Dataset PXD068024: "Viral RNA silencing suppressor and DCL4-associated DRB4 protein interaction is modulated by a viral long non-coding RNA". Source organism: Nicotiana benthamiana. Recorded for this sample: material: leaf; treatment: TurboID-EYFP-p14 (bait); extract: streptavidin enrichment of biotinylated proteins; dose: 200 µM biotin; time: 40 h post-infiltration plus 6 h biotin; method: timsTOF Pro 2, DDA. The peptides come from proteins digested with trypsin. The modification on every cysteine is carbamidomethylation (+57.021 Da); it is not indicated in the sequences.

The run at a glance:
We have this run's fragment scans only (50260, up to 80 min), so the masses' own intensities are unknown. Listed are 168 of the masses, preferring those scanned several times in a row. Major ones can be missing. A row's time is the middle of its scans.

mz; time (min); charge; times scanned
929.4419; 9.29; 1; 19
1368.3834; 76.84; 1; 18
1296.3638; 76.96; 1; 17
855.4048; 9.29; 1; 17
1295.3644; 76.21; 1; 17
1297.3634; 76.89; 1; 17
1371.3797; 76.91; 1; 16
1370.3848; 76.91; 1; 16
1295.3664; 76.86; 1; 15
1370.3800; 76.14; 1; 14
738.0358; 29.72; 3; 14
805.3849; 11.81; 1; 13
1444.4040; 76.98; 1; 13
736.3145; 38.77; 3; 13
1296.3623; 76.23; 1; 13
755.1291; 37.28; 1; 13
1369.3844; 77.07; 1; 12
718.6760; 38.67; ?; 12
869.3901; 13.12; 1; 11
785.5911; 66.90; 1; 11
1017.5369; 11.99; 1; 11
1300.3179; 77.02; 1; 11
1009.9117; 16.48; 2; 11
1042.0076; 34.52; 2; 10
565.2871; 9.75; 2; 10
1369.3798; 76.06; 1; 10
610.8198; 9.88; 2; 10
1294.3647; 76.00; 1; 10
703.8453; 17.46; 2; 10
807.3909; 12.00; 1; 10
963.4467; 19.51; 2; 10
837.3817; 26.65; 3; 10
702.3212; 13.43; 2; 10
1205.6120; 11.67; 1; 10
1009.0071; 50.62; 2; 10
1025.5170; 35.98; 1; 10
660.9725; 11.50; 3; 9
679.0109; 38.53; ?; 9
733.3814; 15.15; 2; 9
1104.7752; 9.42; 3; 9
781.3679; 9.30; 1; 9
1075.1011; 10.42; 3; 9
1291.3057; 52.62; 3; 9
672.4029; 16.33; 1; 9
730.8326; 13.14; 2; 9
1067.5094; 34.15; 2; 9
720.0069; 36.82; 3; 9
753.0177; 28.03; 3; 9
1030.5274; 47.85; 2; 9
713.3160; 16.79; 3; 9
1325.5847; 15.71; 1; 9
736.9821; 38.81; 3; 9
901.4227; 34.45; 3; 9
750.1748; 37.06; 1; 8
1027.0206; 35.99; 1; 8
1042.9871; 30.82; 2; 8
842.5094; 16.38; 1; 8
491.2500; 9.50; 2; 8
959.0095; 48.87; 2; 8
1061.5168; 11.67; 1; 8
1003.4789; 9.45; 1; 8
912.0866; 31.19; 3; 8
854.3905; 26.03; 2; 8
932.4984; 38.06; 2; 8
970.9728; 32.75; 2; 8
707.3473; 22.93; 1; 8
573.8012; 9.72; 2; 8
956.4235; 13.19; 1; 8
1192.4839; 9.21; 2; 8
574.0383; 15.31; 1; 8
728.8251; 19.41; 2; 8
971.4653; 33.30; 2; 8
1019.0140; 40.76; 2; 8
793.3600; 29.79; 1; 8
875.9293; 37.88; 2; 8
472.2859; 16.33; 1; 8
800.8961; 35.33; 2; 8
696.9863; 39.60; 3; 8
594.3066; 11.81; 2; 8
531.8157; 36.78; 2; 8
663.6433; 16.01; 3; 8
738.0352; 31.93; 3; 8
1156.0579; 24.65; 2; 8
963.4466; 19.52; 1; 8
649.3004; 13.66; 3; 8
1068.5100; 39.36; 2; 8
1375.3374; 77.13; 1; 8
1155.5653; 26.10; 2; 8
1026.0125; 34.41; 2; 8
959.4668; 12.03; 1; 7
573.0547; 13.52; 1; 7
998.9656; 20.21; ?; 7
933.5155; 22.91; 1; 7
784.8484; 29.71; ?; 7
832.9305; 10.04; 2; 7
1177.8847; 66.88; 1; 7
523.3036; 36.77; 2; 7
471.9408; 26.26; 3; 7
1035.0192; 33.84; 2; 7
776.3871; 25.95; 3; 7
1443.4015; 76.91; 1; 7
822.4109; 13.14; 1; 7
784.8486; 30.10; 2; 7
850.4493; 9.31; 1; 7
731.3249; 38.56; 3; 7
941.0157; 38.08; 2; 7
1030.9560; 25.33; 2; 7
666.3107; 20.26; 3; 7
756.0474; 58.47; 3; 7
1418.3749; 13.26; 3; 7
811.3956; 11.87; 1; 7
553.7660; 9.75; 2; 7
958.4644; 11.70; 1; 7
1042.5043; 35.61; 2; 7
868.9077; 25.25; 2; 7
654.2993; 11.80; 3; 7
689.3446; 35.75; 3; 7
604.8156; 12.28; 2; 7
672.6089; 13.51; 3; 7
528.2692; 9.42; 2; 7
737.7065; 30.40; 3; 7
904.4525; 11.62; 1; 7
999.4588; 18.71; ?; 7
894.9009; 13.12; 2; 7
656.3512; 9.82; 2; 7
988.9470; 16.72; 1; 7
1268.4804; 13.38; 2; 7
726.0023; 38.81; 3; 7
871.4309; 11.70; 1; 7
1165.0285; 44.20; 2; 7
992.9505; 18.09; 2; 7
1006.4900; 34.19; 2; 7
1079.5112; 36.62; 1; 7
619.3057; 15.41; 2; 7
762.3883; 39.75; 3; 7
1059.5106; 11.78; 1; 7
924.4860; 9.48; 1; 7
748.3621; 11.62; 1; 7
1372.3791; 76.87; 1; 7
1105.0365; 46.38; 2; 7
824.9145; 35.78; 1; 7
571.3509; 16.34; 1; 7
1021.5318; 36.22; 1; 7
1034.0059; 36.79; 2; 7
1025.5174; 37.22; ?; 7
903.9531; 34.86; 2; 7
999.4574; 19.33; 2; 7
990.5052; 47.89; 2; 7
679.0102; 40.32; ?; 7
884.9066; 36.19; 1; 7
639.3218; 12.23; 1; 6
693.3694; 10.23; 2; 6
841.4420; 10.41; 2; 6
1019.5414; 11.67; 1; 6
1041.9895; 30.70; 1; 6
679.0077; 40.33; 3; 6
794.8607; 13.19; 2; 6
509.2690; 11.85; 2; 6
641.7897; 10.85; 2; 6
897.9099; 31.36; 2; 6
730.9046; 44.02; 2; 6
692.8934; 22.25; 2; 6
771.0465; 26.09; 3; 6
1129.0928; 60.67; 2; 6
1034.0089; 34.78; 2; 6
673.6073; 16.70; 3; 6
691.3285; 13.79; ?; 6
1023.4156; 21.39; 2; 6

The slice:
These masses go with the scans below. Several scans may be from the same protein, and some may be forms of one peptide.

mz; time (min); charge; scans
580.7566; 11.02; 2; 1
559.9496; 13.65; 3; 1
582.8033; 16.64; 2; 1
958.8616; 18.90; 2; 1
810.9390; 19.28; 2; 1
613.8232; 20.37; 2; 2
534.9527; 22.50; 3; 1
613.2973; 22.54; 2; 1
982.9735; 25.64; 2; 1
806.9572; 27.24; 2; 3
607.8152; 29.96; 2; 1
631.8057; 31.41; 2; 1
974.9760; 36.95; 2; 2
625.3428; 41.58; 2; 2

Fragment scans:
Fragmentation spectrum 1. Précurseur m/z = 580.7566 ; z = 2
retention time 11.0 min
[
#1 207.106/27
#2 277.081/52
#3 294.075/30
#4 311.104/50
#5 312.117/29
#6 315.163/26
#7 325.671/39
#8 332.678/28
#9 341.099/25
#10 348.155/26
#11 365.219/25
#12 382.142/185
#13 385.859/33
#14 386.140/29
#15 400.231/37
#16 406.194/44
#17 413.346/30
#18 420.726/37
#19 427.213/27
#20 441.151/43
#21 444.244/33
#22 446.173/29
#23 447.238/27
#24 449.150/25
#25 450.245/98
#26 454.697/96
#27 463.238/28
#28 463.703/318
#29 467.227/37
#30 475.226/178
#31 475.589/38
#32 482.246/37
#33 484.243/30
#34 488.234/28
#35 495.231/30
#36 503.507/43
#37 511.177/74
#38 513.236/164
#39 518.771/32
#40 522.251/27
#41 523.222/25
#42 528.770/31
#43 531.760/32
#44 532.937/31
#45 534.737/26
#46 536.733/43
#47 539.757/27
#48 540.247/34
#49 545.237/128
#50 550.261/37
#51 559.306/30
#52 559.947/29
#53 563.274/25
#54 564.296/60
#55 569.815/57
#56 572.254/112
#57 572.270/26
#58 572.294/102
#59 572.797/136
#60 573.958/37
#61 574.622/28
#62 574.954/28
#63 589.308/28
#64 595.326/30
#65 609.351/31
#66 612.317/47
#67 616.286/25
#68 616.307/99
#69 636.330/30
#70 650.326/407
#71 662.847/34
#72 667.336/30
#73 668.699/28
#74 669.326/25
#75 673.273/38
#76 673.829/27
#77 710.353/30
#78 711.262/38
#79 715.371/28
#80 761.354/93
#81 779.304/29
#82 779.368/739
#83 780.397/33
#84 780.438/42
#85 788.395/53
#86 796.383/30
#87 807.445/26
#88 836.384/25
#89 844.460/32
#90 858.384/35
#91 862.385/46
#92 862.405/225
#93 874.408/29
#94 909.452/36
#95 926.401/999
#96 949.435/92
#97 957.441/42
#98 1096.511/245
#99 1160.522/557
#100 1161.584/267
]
Fragment annotation:
y(3) +FQR	450.245
y(5) +AE	650.326
y(5)^2	325.671
y(6) +E	779.368
y(7) +M(+15.99)	926.401
y(7)^2	463.703
y(8)^2 +Y	545.237
b(3) +AYM(+15.99)	382.142
b(4) +E	511.177
b(6) +AE	711.262
y(6)-H2O	761.354
y(7)-CH4SO	862.405
y(7)-H2O^2	454.697
y(8)-CH4SO^2	513.236
internal YM(+15.99)	311.104
internal AEF	348.155
Hits:
* AYM(+15.99)EAEFQR, 98%

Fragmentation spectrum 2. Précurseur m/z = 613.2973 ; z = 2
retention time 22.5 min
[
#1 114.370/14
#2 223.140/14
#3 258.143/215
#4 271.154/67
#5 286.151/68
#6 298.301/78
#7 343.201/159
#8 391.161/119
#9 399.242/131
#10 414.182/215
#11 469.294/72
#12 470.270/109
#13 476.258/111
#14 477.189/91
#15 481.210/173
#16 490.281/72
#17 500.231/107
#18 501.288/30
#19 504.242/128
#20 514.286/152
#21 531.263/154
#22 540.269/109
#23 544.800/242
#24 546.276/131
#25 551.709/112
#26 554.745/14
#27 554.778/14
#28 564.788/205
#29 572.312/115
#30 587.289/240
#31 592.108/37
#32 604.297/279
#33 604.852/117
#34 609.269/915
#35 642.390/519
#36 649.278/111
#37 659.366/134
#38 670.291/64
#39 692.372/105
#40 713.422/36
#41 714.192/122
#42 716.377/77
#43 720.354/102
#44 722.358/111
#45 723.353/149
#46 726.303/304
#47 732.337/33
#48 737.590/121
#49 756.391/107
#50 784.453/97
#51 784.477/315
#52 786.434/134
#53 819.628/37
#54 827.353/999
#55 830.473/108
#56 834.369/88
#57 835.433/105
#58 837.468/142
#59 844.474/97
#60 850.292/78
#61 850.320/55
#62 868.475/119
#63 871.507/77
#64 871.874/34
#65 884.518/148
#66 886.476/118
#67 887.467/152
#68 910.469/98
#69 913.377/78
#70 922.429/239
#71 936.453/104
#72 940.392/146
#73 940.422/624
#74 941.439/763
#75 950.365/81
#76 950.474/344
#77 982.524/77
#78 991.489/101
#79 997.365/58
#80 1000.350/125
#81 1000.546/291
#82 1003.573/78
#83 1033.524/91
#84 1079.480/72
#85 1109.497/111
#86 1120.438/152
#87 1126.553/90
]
Fragment annotation:
y(5)	609.269
y(6) +L	722.358
y(7) +L	835.433
y(8) +D	950.474
b(3) +FQD	391.161
b(4) +L	504.242
b(9)	1079.480
y(9)-NH3^2	531.263
prec-H2O^2	604.297
Hits:
* FQDLLPSM(+15.99)MK, 15%
* FQDLLPSMM(+15.99)K, 15%
* another sequence or form, 70%
The doubt is over which residue is modified.

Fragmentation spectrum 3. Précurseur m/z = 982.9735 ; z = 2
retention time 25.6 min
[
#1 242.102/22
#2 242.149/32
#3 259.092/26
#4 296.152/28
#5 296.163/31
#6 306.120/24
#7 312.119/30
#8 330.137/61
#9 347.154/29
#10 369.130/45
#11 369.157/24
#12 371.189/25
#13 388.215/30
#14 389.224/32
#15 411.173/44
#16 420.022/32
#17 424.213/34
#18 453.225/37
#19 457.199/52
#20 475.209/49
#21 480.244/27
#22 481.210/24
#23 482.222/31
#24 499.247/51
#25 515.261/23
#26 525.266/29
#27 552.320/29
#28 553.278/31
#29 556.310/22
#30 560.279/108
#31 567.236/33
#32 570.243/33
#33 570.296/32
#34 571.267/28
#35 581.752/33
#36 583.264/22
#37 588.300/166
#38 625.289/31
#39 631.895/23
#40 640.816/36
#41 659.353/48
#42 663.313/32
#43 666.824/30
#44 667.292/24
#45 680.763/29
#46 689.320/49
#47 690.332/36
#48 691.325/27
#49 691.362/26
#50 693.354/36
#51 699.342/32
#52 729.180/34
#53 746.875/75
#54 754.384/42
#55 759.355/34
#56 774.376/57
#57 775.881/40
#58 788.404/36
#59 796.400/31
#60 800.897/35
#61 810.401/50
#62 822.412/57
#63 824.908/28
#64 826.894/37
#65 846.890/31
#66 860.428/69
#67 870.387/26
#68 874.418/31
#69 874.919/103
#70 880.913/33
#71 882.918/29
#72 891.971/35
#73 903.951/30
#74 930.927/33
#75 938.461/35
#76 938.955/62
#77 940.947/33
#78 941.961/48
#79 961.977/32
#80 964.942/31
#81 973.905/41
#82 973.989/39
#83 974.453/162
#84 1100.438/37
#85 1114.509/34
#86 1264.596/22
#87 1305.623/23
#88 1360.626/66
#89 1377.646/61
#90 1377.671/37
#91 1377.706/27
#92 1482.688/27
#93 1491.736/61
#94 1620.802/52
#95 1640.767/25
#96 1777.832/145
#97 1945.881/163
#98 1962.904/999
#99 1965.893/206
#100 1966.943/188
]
Fragment annotation:
y(3) +EQA	347.154
y(4) +Q	475.209
y(5) +L	588.300
y(14)^2	882.918
b(5)	571.267
b(6) +Q	699.342
b(11)	1377.646
b(11)^2	689.320
b(14)^2 +LQE	874.418
b(15)^2 +Q	938.461
y(4)-H2O	457.199
y(5)-H2O	570.296
y(10)-NH3^2	625.289
b(3)-H2O	296.163
b(4)-H2O	424.213
b(11)-NH3	1360.626
b(13)-H2O^2	800.897
prec-NH3^2	974.453
b(15)^2 iso1	938.955
Hits:
* EAIQEQM(+15.99)DRFILQEQA, 99%

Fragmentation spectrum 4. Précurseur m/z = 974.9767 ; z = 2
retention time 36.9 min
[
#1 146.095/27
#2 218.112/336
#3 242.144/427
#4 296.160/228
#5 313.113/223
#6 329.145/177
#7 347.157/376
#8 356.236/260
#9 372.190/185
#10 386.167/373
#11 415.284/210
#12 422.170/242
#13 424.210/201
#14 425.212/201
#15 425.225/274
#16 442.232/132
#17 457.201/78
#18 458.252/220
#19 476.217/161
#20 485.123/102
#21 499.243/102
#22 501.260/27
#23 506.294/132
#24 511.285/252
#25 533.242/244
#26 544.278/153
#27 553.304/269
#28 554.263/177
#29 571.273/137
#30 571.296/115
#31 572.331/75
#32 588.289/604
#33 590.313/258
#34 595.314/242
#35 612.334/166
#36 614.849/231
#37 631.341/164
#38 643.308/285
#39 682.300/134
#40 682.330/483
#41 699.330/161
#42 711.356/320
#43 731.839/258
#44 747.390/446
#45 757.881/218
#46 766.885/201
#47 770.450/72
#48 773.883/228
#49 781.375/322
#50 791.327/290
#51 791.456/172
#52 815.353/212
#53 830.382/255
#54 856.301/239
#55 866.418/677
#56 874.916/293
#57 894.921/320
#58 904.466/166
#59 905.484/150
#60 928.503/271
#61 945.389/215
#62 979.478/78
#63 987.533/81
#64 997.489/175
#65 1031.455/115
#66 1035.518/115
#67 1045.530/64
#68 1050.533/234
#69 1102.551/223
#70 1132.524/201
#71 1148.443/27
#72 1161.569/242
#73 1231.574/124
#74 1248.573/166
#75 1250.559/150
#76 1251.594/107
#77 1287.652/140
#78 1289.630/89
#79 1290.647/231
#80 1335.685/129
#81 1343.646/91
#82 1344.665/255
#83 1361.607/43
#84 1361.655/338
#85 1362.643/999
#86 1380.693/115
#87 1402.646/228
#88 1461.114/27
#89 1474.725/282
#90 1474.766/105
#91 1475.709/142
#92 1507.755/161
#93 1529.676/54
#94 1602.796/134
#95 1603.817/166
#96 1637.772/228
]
Compared with scan 3, this peptide measures about 15.99 Da lighter. Recurring here: that scan's b(5), b(6), y(3) and y(5). Moved by the same mass, divided by the ion's charge: scan 3's b(11) to 1361.655, b(14)^2 to 866.418.
Fragment annotation:
y(2) +QA	218.112
y(3) +E	347.157
y(5) +LQ	588.289
b(4)	442.232
b(5) +E	571.273
b(6) +Q	699.330
b(7) +M	830.382
b(8) +D	945.389
b(10) +RF	1248.573
b(11) +I	1361.655
b(12) +L	1474.725
b(13) +Q	1602.796
b(14)^2 +E	866.418
y(3)-H2O	329.145
y(4)-H2O	457.201
y(8)-NH3	987.533
y(9)-NH3	1102.551
b(3)-H2O	296.160
b(6)-NH3	682.300
b(11)-H2O	1343.646
internal QEQ	386.167
Hits:
* EAIQEQMDRFILQEQA, 99%

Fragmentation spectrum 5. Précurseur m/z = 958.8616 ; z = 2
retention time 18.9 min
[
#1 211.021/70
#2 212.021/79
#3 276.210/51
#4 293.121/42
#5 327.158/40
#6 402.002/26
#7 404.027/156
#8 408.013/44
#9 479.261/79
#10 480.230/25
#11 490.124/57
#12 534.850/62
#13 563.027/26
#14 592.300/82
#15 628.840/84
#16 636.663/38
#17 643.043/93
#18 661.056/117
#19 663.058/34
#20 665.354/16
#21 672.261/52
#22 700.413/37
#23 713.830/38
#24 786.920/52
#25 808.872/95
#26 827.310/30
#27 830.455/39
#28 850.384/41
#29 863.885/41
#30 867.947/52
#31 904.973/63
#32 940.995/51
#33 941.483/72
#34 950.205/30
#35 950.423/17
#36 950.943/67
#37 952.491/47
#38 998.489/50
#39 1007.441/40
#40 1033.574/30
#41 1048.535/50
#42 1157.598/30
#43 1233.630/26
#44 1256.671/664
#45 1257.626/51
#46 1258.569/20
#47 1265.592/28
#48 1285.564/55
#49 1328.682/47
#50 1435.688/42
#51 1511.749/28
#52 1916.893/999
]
Fragment annotation: no ion series assigned
Hits: none found

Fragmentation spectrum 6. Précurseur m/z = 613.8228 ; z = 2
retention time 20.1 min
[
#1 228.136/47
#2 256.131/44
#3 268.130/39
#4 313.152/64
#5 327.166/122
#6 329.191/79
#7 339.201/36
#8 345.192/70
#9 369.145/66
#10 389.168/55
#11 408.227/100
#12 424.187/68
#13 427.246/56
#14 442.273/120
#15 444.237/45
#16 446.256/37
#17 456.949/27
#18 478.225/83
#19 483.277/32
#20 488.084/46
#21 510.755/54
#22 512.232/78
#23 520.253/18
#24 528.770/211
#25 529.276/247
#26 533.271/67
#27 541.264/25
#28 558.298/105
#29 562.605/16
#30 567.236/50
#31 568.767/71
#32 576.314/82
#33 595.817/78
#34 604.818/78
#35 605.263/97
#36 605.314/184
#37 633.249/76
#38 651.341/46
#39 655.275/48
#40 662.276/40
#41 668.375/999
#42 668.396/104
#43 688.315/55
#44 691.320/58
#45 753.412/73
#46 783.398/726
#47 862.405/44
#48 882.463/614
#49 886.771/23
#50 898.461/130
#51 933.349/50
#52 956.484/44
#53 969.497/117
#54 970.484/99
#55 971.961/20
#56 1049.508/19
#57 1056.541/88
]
Fragment annotation:
y(3) +GPR	329.191
y(4) +L	442.273
y(6) +PE	668.375
y(7) +D	783.398
y(8) +V	882.463
y(9) +S	969.497
y(10) +S	1056.541
y(10)^2	528.770
b(5)	444.237
b(9)	898.461
y(6)-NH3	651.341
y(10)-NH3^2	520.253
y(11)-H2O^2	576.314
b(4)-H2O	327.166
b(6)-H2O	541.264
prec-H2O^2	604.818
prec-NH3^2	605.314
internal SSVD	389.168
y(10)^2 iso1	529.276
Hits:
* GLSSVDPELGPR, 99%

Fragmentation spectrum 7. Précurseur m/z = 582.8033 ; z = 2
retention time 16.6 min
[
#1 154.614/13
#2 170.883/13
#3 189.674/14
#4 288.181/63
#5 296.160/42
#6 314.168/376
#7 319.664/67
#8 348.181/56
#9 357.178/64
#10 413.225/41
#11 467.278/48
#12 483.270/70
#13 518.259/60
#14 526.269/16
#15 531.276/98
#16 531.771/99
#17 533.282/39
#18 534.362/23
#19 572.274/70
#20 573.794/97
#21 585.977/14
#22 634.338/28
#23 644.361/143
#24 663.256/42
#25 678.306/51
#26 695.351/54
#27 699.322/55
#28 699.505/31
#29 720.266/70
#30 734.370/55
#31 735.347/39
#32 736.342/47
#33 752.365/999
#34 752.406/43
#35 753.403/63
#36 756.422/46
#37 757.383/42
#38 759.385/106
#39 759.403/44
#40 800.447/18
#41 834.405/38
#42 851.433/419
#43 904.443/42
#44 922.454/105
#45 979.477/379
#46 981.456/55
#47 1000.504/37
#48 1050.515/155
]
Fragment annotation:
y(5)^2	319.664
y(6) +G	695.351
y(6)^2	348.181
y(7) +G	752.365
y(8) +V	851.433
b(3) +(+42.01)-ASL	314.168
b(8)	699.322
y(7)-H2O	734.370
y(7)-NH3	735.347
y(8)-NH3	834.405
b(3)-H2O	296.160
prec-H2O^2	573.794
Hits:
* (+42.01)-ASLVGGGDKYR, 85%
* another sequence or form, 15%

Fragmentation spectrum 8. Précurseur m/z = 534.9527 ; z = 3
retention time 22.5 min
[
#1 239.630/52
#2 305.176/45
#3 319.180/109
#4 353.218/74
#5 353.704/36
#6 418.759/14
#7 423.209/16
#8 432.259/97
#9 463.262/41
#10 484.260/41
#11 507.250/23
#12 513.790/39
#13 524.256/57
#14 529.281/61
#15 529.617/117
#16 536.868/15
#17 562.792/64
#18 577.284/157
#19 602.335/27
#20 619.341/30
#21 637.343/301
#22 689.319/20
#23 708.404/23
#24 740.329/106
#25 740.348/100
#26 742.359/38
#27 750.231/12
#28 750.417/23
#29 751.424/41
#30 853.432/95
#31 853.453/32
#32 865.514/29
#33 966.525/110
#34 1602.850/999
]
Fragment annotation:
y(5)	577.284
y(6) +Y	740.348
y(7) +I	853.432
y(8) +I	966.525
b(3) +ERH	423.209
b(4) +T	524.256
b(5) +L	637.343
b(5)^2	319.180
b(6) +I	750.417
b(7)^2 +I	432.259
b(8)^2 +Y	513.790
b(5)-H2O	619.341
b(9)-NH3^2	562.792
prec-NH3^3	529.281
prec	1602.850
Hits:
* ERHTLIIYDDLSK, 99%

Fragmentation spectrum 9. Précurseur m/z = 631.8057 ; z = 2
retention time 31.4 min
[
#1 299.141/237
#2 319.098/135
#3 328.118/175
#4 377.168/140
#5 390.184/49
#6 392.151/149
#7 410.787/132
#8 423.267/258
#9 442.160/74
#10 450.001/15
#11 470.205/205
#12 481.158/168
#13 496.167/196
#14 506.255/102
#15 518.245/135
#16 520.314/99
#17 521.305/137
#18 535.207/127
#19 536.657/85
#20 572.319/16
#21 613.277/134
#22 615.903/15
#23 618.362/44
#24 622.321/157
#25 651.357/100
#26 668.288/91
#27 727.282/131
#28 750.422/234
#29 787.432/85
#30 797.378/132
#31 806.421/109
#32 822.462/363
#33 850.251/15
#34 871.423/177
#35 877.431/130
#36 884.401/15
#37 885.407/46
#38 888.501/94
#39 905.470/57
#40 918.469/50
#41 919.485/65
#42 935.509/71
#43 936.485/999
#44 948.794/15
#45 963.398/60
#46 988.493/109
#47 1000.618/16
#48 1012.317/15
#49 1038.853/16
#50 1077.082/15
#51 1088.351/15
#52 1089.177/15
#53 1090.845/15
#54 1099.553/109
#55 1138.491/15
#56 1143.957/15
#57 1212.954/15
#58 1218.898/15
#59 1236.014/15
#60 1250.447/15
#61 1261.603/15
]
Fragment annotation:
y(3) +YLK	423.267
y(4) +P	520.314
y(5) +M	651.357
y(6) +V	750.422
y(8) +DA	936.485
y(9) +Y	1099.553
b(3) +YYD	442.160
y(8)-H2O	918.469
a(2)	299.141
Hits:
* YYDAVMPYLK, 99%

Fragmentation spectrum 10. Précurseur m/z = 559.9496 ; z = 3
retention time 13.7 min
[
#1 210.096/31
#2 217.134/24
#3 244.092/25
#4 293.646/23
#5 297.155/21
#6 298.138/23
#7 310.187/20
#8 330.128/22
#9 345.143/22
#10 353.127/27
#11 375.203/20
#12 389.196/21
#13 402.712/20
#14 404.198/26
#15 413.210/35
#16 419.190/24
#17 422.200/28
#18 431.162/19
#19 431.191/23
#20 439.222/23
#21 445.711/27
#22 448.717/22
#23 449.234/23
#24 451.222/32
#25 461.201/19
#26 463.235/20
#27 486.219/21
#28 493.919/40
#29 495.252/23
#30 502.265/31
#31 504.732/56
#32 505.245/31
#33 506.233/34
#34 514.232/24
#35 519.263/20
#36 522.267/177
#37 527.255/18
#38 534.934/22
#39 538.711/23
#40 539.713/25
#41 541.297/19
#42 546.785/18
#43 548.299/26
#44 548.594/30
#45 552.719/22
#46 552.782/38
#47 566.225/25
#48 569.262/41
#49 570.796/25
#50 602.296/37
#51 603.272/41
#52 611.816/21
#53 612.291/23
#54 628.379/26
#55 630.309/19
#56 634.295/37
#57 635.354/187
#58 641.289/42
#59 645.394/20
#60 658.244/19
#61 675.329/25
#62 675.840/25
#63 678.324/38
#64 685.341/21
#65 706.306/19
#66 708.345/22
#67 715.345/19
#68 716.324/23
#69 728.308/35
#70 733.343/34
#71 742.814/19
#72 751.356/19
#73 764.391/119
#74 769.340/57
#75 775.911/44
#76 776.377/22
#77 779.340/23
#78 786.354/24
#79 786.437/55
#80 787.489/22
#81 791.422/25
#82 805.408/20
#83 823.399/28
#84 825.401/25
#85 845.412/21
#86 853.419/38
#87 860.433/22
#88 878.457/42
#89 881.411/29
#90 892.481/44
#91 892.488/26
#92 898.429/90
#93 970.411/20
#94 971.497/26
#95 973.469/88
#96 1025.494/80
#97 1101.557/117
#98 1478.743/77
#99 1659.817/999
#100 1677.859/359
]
Fragment annotation:
y(3) +EFR	451.222
y(4) +A	522.267
y(5) +I	635.354
y(6) +E	764.391
y(7) +K	892.488
y(9)^2 +AE	546.785
y(11)^2 +EE	675.840
y(12) +K	1478.743
b(5)^2	293.646
b(7) +AE	786.354
y(4)-NH3	505.245
y(8)-H2O^2	502.265
y(10)-H2O^2	602.296
b(3)-H2O	310.187
b(4)-H2O	439.222
b(5)-NH3	569.262
b(7)-NH3	769.340
b(9)-H2O	1025.494
internal EEA	330.128
Hits:
* QAKEEAEKEIAEFR, 99%

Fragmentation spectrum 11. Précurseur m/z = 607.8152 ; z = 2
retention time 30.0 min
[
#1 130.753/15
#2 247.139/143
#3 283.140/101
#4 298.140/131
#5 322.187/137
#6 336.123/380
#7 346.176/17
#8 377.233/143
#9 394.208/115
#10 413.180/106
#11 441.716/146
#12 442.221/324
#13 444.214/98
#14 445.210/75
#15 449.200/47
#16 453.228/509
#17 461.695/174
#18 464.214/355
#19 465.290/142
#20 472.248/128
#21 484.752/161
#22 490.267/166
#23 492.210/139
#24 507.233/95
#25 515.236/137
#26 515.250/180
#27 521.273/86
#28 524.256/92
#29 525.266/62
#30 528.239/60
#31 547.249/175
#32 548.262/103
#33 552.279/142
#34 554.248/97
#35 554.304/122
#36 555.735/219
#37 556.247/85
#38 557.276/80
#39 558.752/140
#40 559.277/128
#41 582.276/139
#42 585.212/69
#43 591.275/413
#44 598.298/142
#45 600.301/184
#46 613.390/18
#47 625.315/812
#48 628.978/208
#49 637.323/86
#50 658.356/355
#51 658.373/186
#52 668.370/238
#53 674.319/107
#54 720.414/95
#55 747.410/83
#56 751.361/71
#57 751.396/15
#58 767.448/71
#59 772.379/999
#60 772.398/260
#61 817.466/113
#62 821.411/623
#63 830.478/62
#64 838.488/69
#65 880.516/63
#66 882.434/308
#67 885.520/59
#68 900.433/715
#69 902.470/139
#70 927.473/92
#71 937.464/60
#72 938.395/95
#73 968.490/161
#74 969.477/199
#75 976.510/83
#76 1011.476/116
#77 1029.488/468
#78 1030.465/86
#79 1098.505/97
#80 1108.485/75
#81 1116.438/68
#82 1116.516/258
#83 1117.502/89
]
Fragment annotation:
y(4)	472.248
y(5) +S	559.277
y(6) +V	658.356
y(7) +Y	821.411
y(8) +F	968.490
y(8)^2	484.752
b(3) +VFF	394.208
b(4) +Y	557.276
y(9)-NH3	1098.505
Hits:
* VFFYVSPAER, 90%

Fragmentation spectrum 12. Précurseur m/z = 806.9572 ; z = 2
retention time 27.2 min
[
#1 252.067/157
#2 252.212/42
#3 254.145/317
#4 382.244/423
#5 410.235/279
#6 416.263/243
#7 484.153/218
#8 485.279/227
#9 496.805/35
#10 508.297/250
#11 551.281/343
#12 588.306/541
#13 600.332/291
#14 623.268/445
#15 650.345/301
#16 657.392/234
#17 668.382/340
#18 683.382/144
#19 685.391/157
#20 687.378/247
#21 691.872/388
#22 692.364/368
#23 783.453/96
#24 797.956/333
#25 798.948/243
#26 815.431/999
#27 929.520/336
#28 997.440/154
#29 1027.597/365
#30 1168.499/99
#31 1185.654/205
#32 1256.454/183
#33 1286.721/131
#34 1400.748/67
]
Fragment annotation:
y(4)	416.263
y(6) +GD	588.306
y(7) +V	687.378
y(8) +Q	815.431
y(10) +VL	1027.597
y(12) +GT	1185.654
y(13) +T	1286.721
y(14) +N	1400.748
b(5)	485.279
b(7) +TV	685.391
y(14)-H2O^2	691.872
y(14)-NH3^2	692.364
b(4)-H2O	410.235
a(7)	657.392
prec-H2O^2	797.956
Hits:
* IVNTGTVLQVGDGIAR, 99%

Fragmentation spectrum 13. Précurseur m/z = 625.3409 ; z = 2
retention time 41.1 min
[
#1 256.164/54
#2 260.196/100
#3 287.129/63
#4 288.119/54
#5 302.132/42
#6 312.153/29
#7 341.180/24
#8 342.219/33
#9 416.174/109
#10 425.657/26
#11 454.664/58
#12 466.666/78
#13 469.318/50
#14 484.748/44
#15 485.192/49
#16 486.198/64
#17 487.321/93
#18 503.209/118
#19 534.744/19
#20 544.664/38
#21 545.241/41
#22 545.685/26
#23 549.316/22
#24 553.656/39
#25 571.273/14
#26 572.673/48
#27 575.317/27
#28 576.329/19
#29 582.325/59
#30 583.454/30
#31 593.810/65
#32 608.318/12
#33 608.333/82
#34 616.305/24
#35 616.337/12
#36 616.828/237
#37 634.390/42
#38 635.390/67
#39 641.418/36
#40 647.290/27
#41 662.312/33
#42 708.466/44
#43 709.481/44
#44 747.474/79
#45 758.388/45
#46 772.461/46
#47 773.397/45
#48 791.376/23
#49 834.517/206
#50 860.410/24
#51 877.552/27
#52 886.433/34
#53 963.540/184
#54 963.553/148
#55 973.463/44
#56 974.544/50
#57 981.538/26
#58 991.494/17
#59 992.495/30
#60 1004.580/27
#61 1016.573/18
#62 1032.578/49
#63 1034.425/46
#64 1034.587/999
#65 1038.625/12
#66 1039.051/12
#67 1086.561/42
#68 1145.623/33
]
Fragment annotation:
y(2) +IK	260.196
y(4) +NL	487.321
y(5) +F	634.390
y(6) +I	747.474
y(7) +S	834.517
y(8) +E	963.553
y(9) +A	1034.587
b(4)	416.174
b(5) +S	503.209
y(9)-H2O	1016.573
y(10)-NH3	1145.623
b(5)-H2O	485.192
b(9)-NH3	973.463
b(10)-NH3	1086.561
prec-H2O^2	616.337
prec-NH3^2	616.828
internal AES	288.119
Hits:
* SQAESIFNLIK, 99%

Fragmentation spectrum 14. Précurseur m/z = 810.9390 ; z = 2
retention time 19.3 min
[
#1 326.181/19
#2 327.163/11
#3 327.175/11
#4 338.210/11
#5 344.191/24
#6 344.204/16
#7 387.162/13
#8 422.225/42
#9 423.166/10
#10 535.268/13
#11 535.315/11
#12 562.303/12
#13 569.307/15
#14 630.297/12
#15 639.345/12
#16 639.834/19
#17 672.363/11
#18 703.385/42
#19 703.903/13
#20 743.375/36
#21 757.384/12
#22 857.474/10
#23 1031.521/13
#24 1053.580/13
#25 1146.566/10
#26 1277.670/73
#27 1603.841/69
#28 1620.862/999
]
Fragment annotation:
y(4)	422.225
y(5) +I	535.315
y(11)	1277.670
y(11)^2	639.345
y(12)^2 +K	703.385
b(3) +TNK	344.191
b(5) +PQ	569.307
b(3)-H2O	326.181
b(3)-NH3	327.163
b(9)-NH3^2	535.268
prec	1620.862
Hits:
* TNKPQFQEIISSTK, 90%

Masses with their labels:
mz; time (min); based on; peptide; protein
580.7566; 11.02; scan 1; AYM(+15.99)EAEFQR; VATG1 (or a close relative)
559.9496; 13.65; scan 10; QAKEEAEKEIAEFR; VATG1 (or a close relative)
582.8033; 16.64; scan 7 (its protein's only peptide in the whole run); (+42.01)-ASLVGGGDKYR; Pathogen-related protein-like (A0A1S4DBY7) (rests on one peptide)
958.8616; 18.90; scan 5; no label; -
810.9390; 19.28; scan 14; TNKPQFQEIISSTK; atpA
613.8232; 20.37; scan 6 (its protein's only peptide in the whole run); GLSSVDPELGPR; Conserved oligomeric Golgi complex subunit 4 (A0A1S3XWJ3) (rests on one peptide)
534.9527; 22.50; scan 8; ERHTLIIYDDLSK; atpA
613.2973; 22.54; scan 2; FQDLLPSM(+15.99)MK (only a guess); Importin-5 (A0A1U7XKF3), if the peptide is right
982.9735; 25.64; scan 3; EAIQEQM(+15.99)DRFILQEQA; atpA
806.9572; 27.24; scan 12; IVNTGTVLQVGDGIAR; atpA
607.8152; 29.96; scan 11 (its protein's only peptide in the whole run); VFFYVSPAER; Broad-range acid phosphatase DET1-like (A0A1U7XJZ8) (rests on one peptide)
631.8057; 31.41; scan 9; YYDAVMPYLK; Importin-5 (A0A1U7XKF3)
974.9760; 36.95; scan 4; EAIQEQMDRFILQEQA; atpA
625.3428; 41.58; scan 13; SQAESIFNLIK; Importin-5 (A0A1U7XKF3)

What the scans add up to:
- Scans 1 and 10: 2 peptides of V-type proton ATPase subunit G 1 (VATG1, O82702, Nicotiana tabacum). These scans cover residues 37-59 of its 110 residues. Each could also come from a close relative.
- Scans 3, 4, 8, 12 and 14: 4 peptides of ATP synthase subunit alpha, chloroplastic (atpA, P00823, Nicotiana tabacum). These scans cover residues 26-41, 254-266, 467-480 and 492-507 of its 507 residues.
- Scans 9 and 13: 2 peptides of Importin-5 (LOC104238646, A0A1U7XKF3, Nicotiana sylvestris). These scans cover residues 40-50 and 541-550 of its 1116 residues. Scan 2 may belong here too.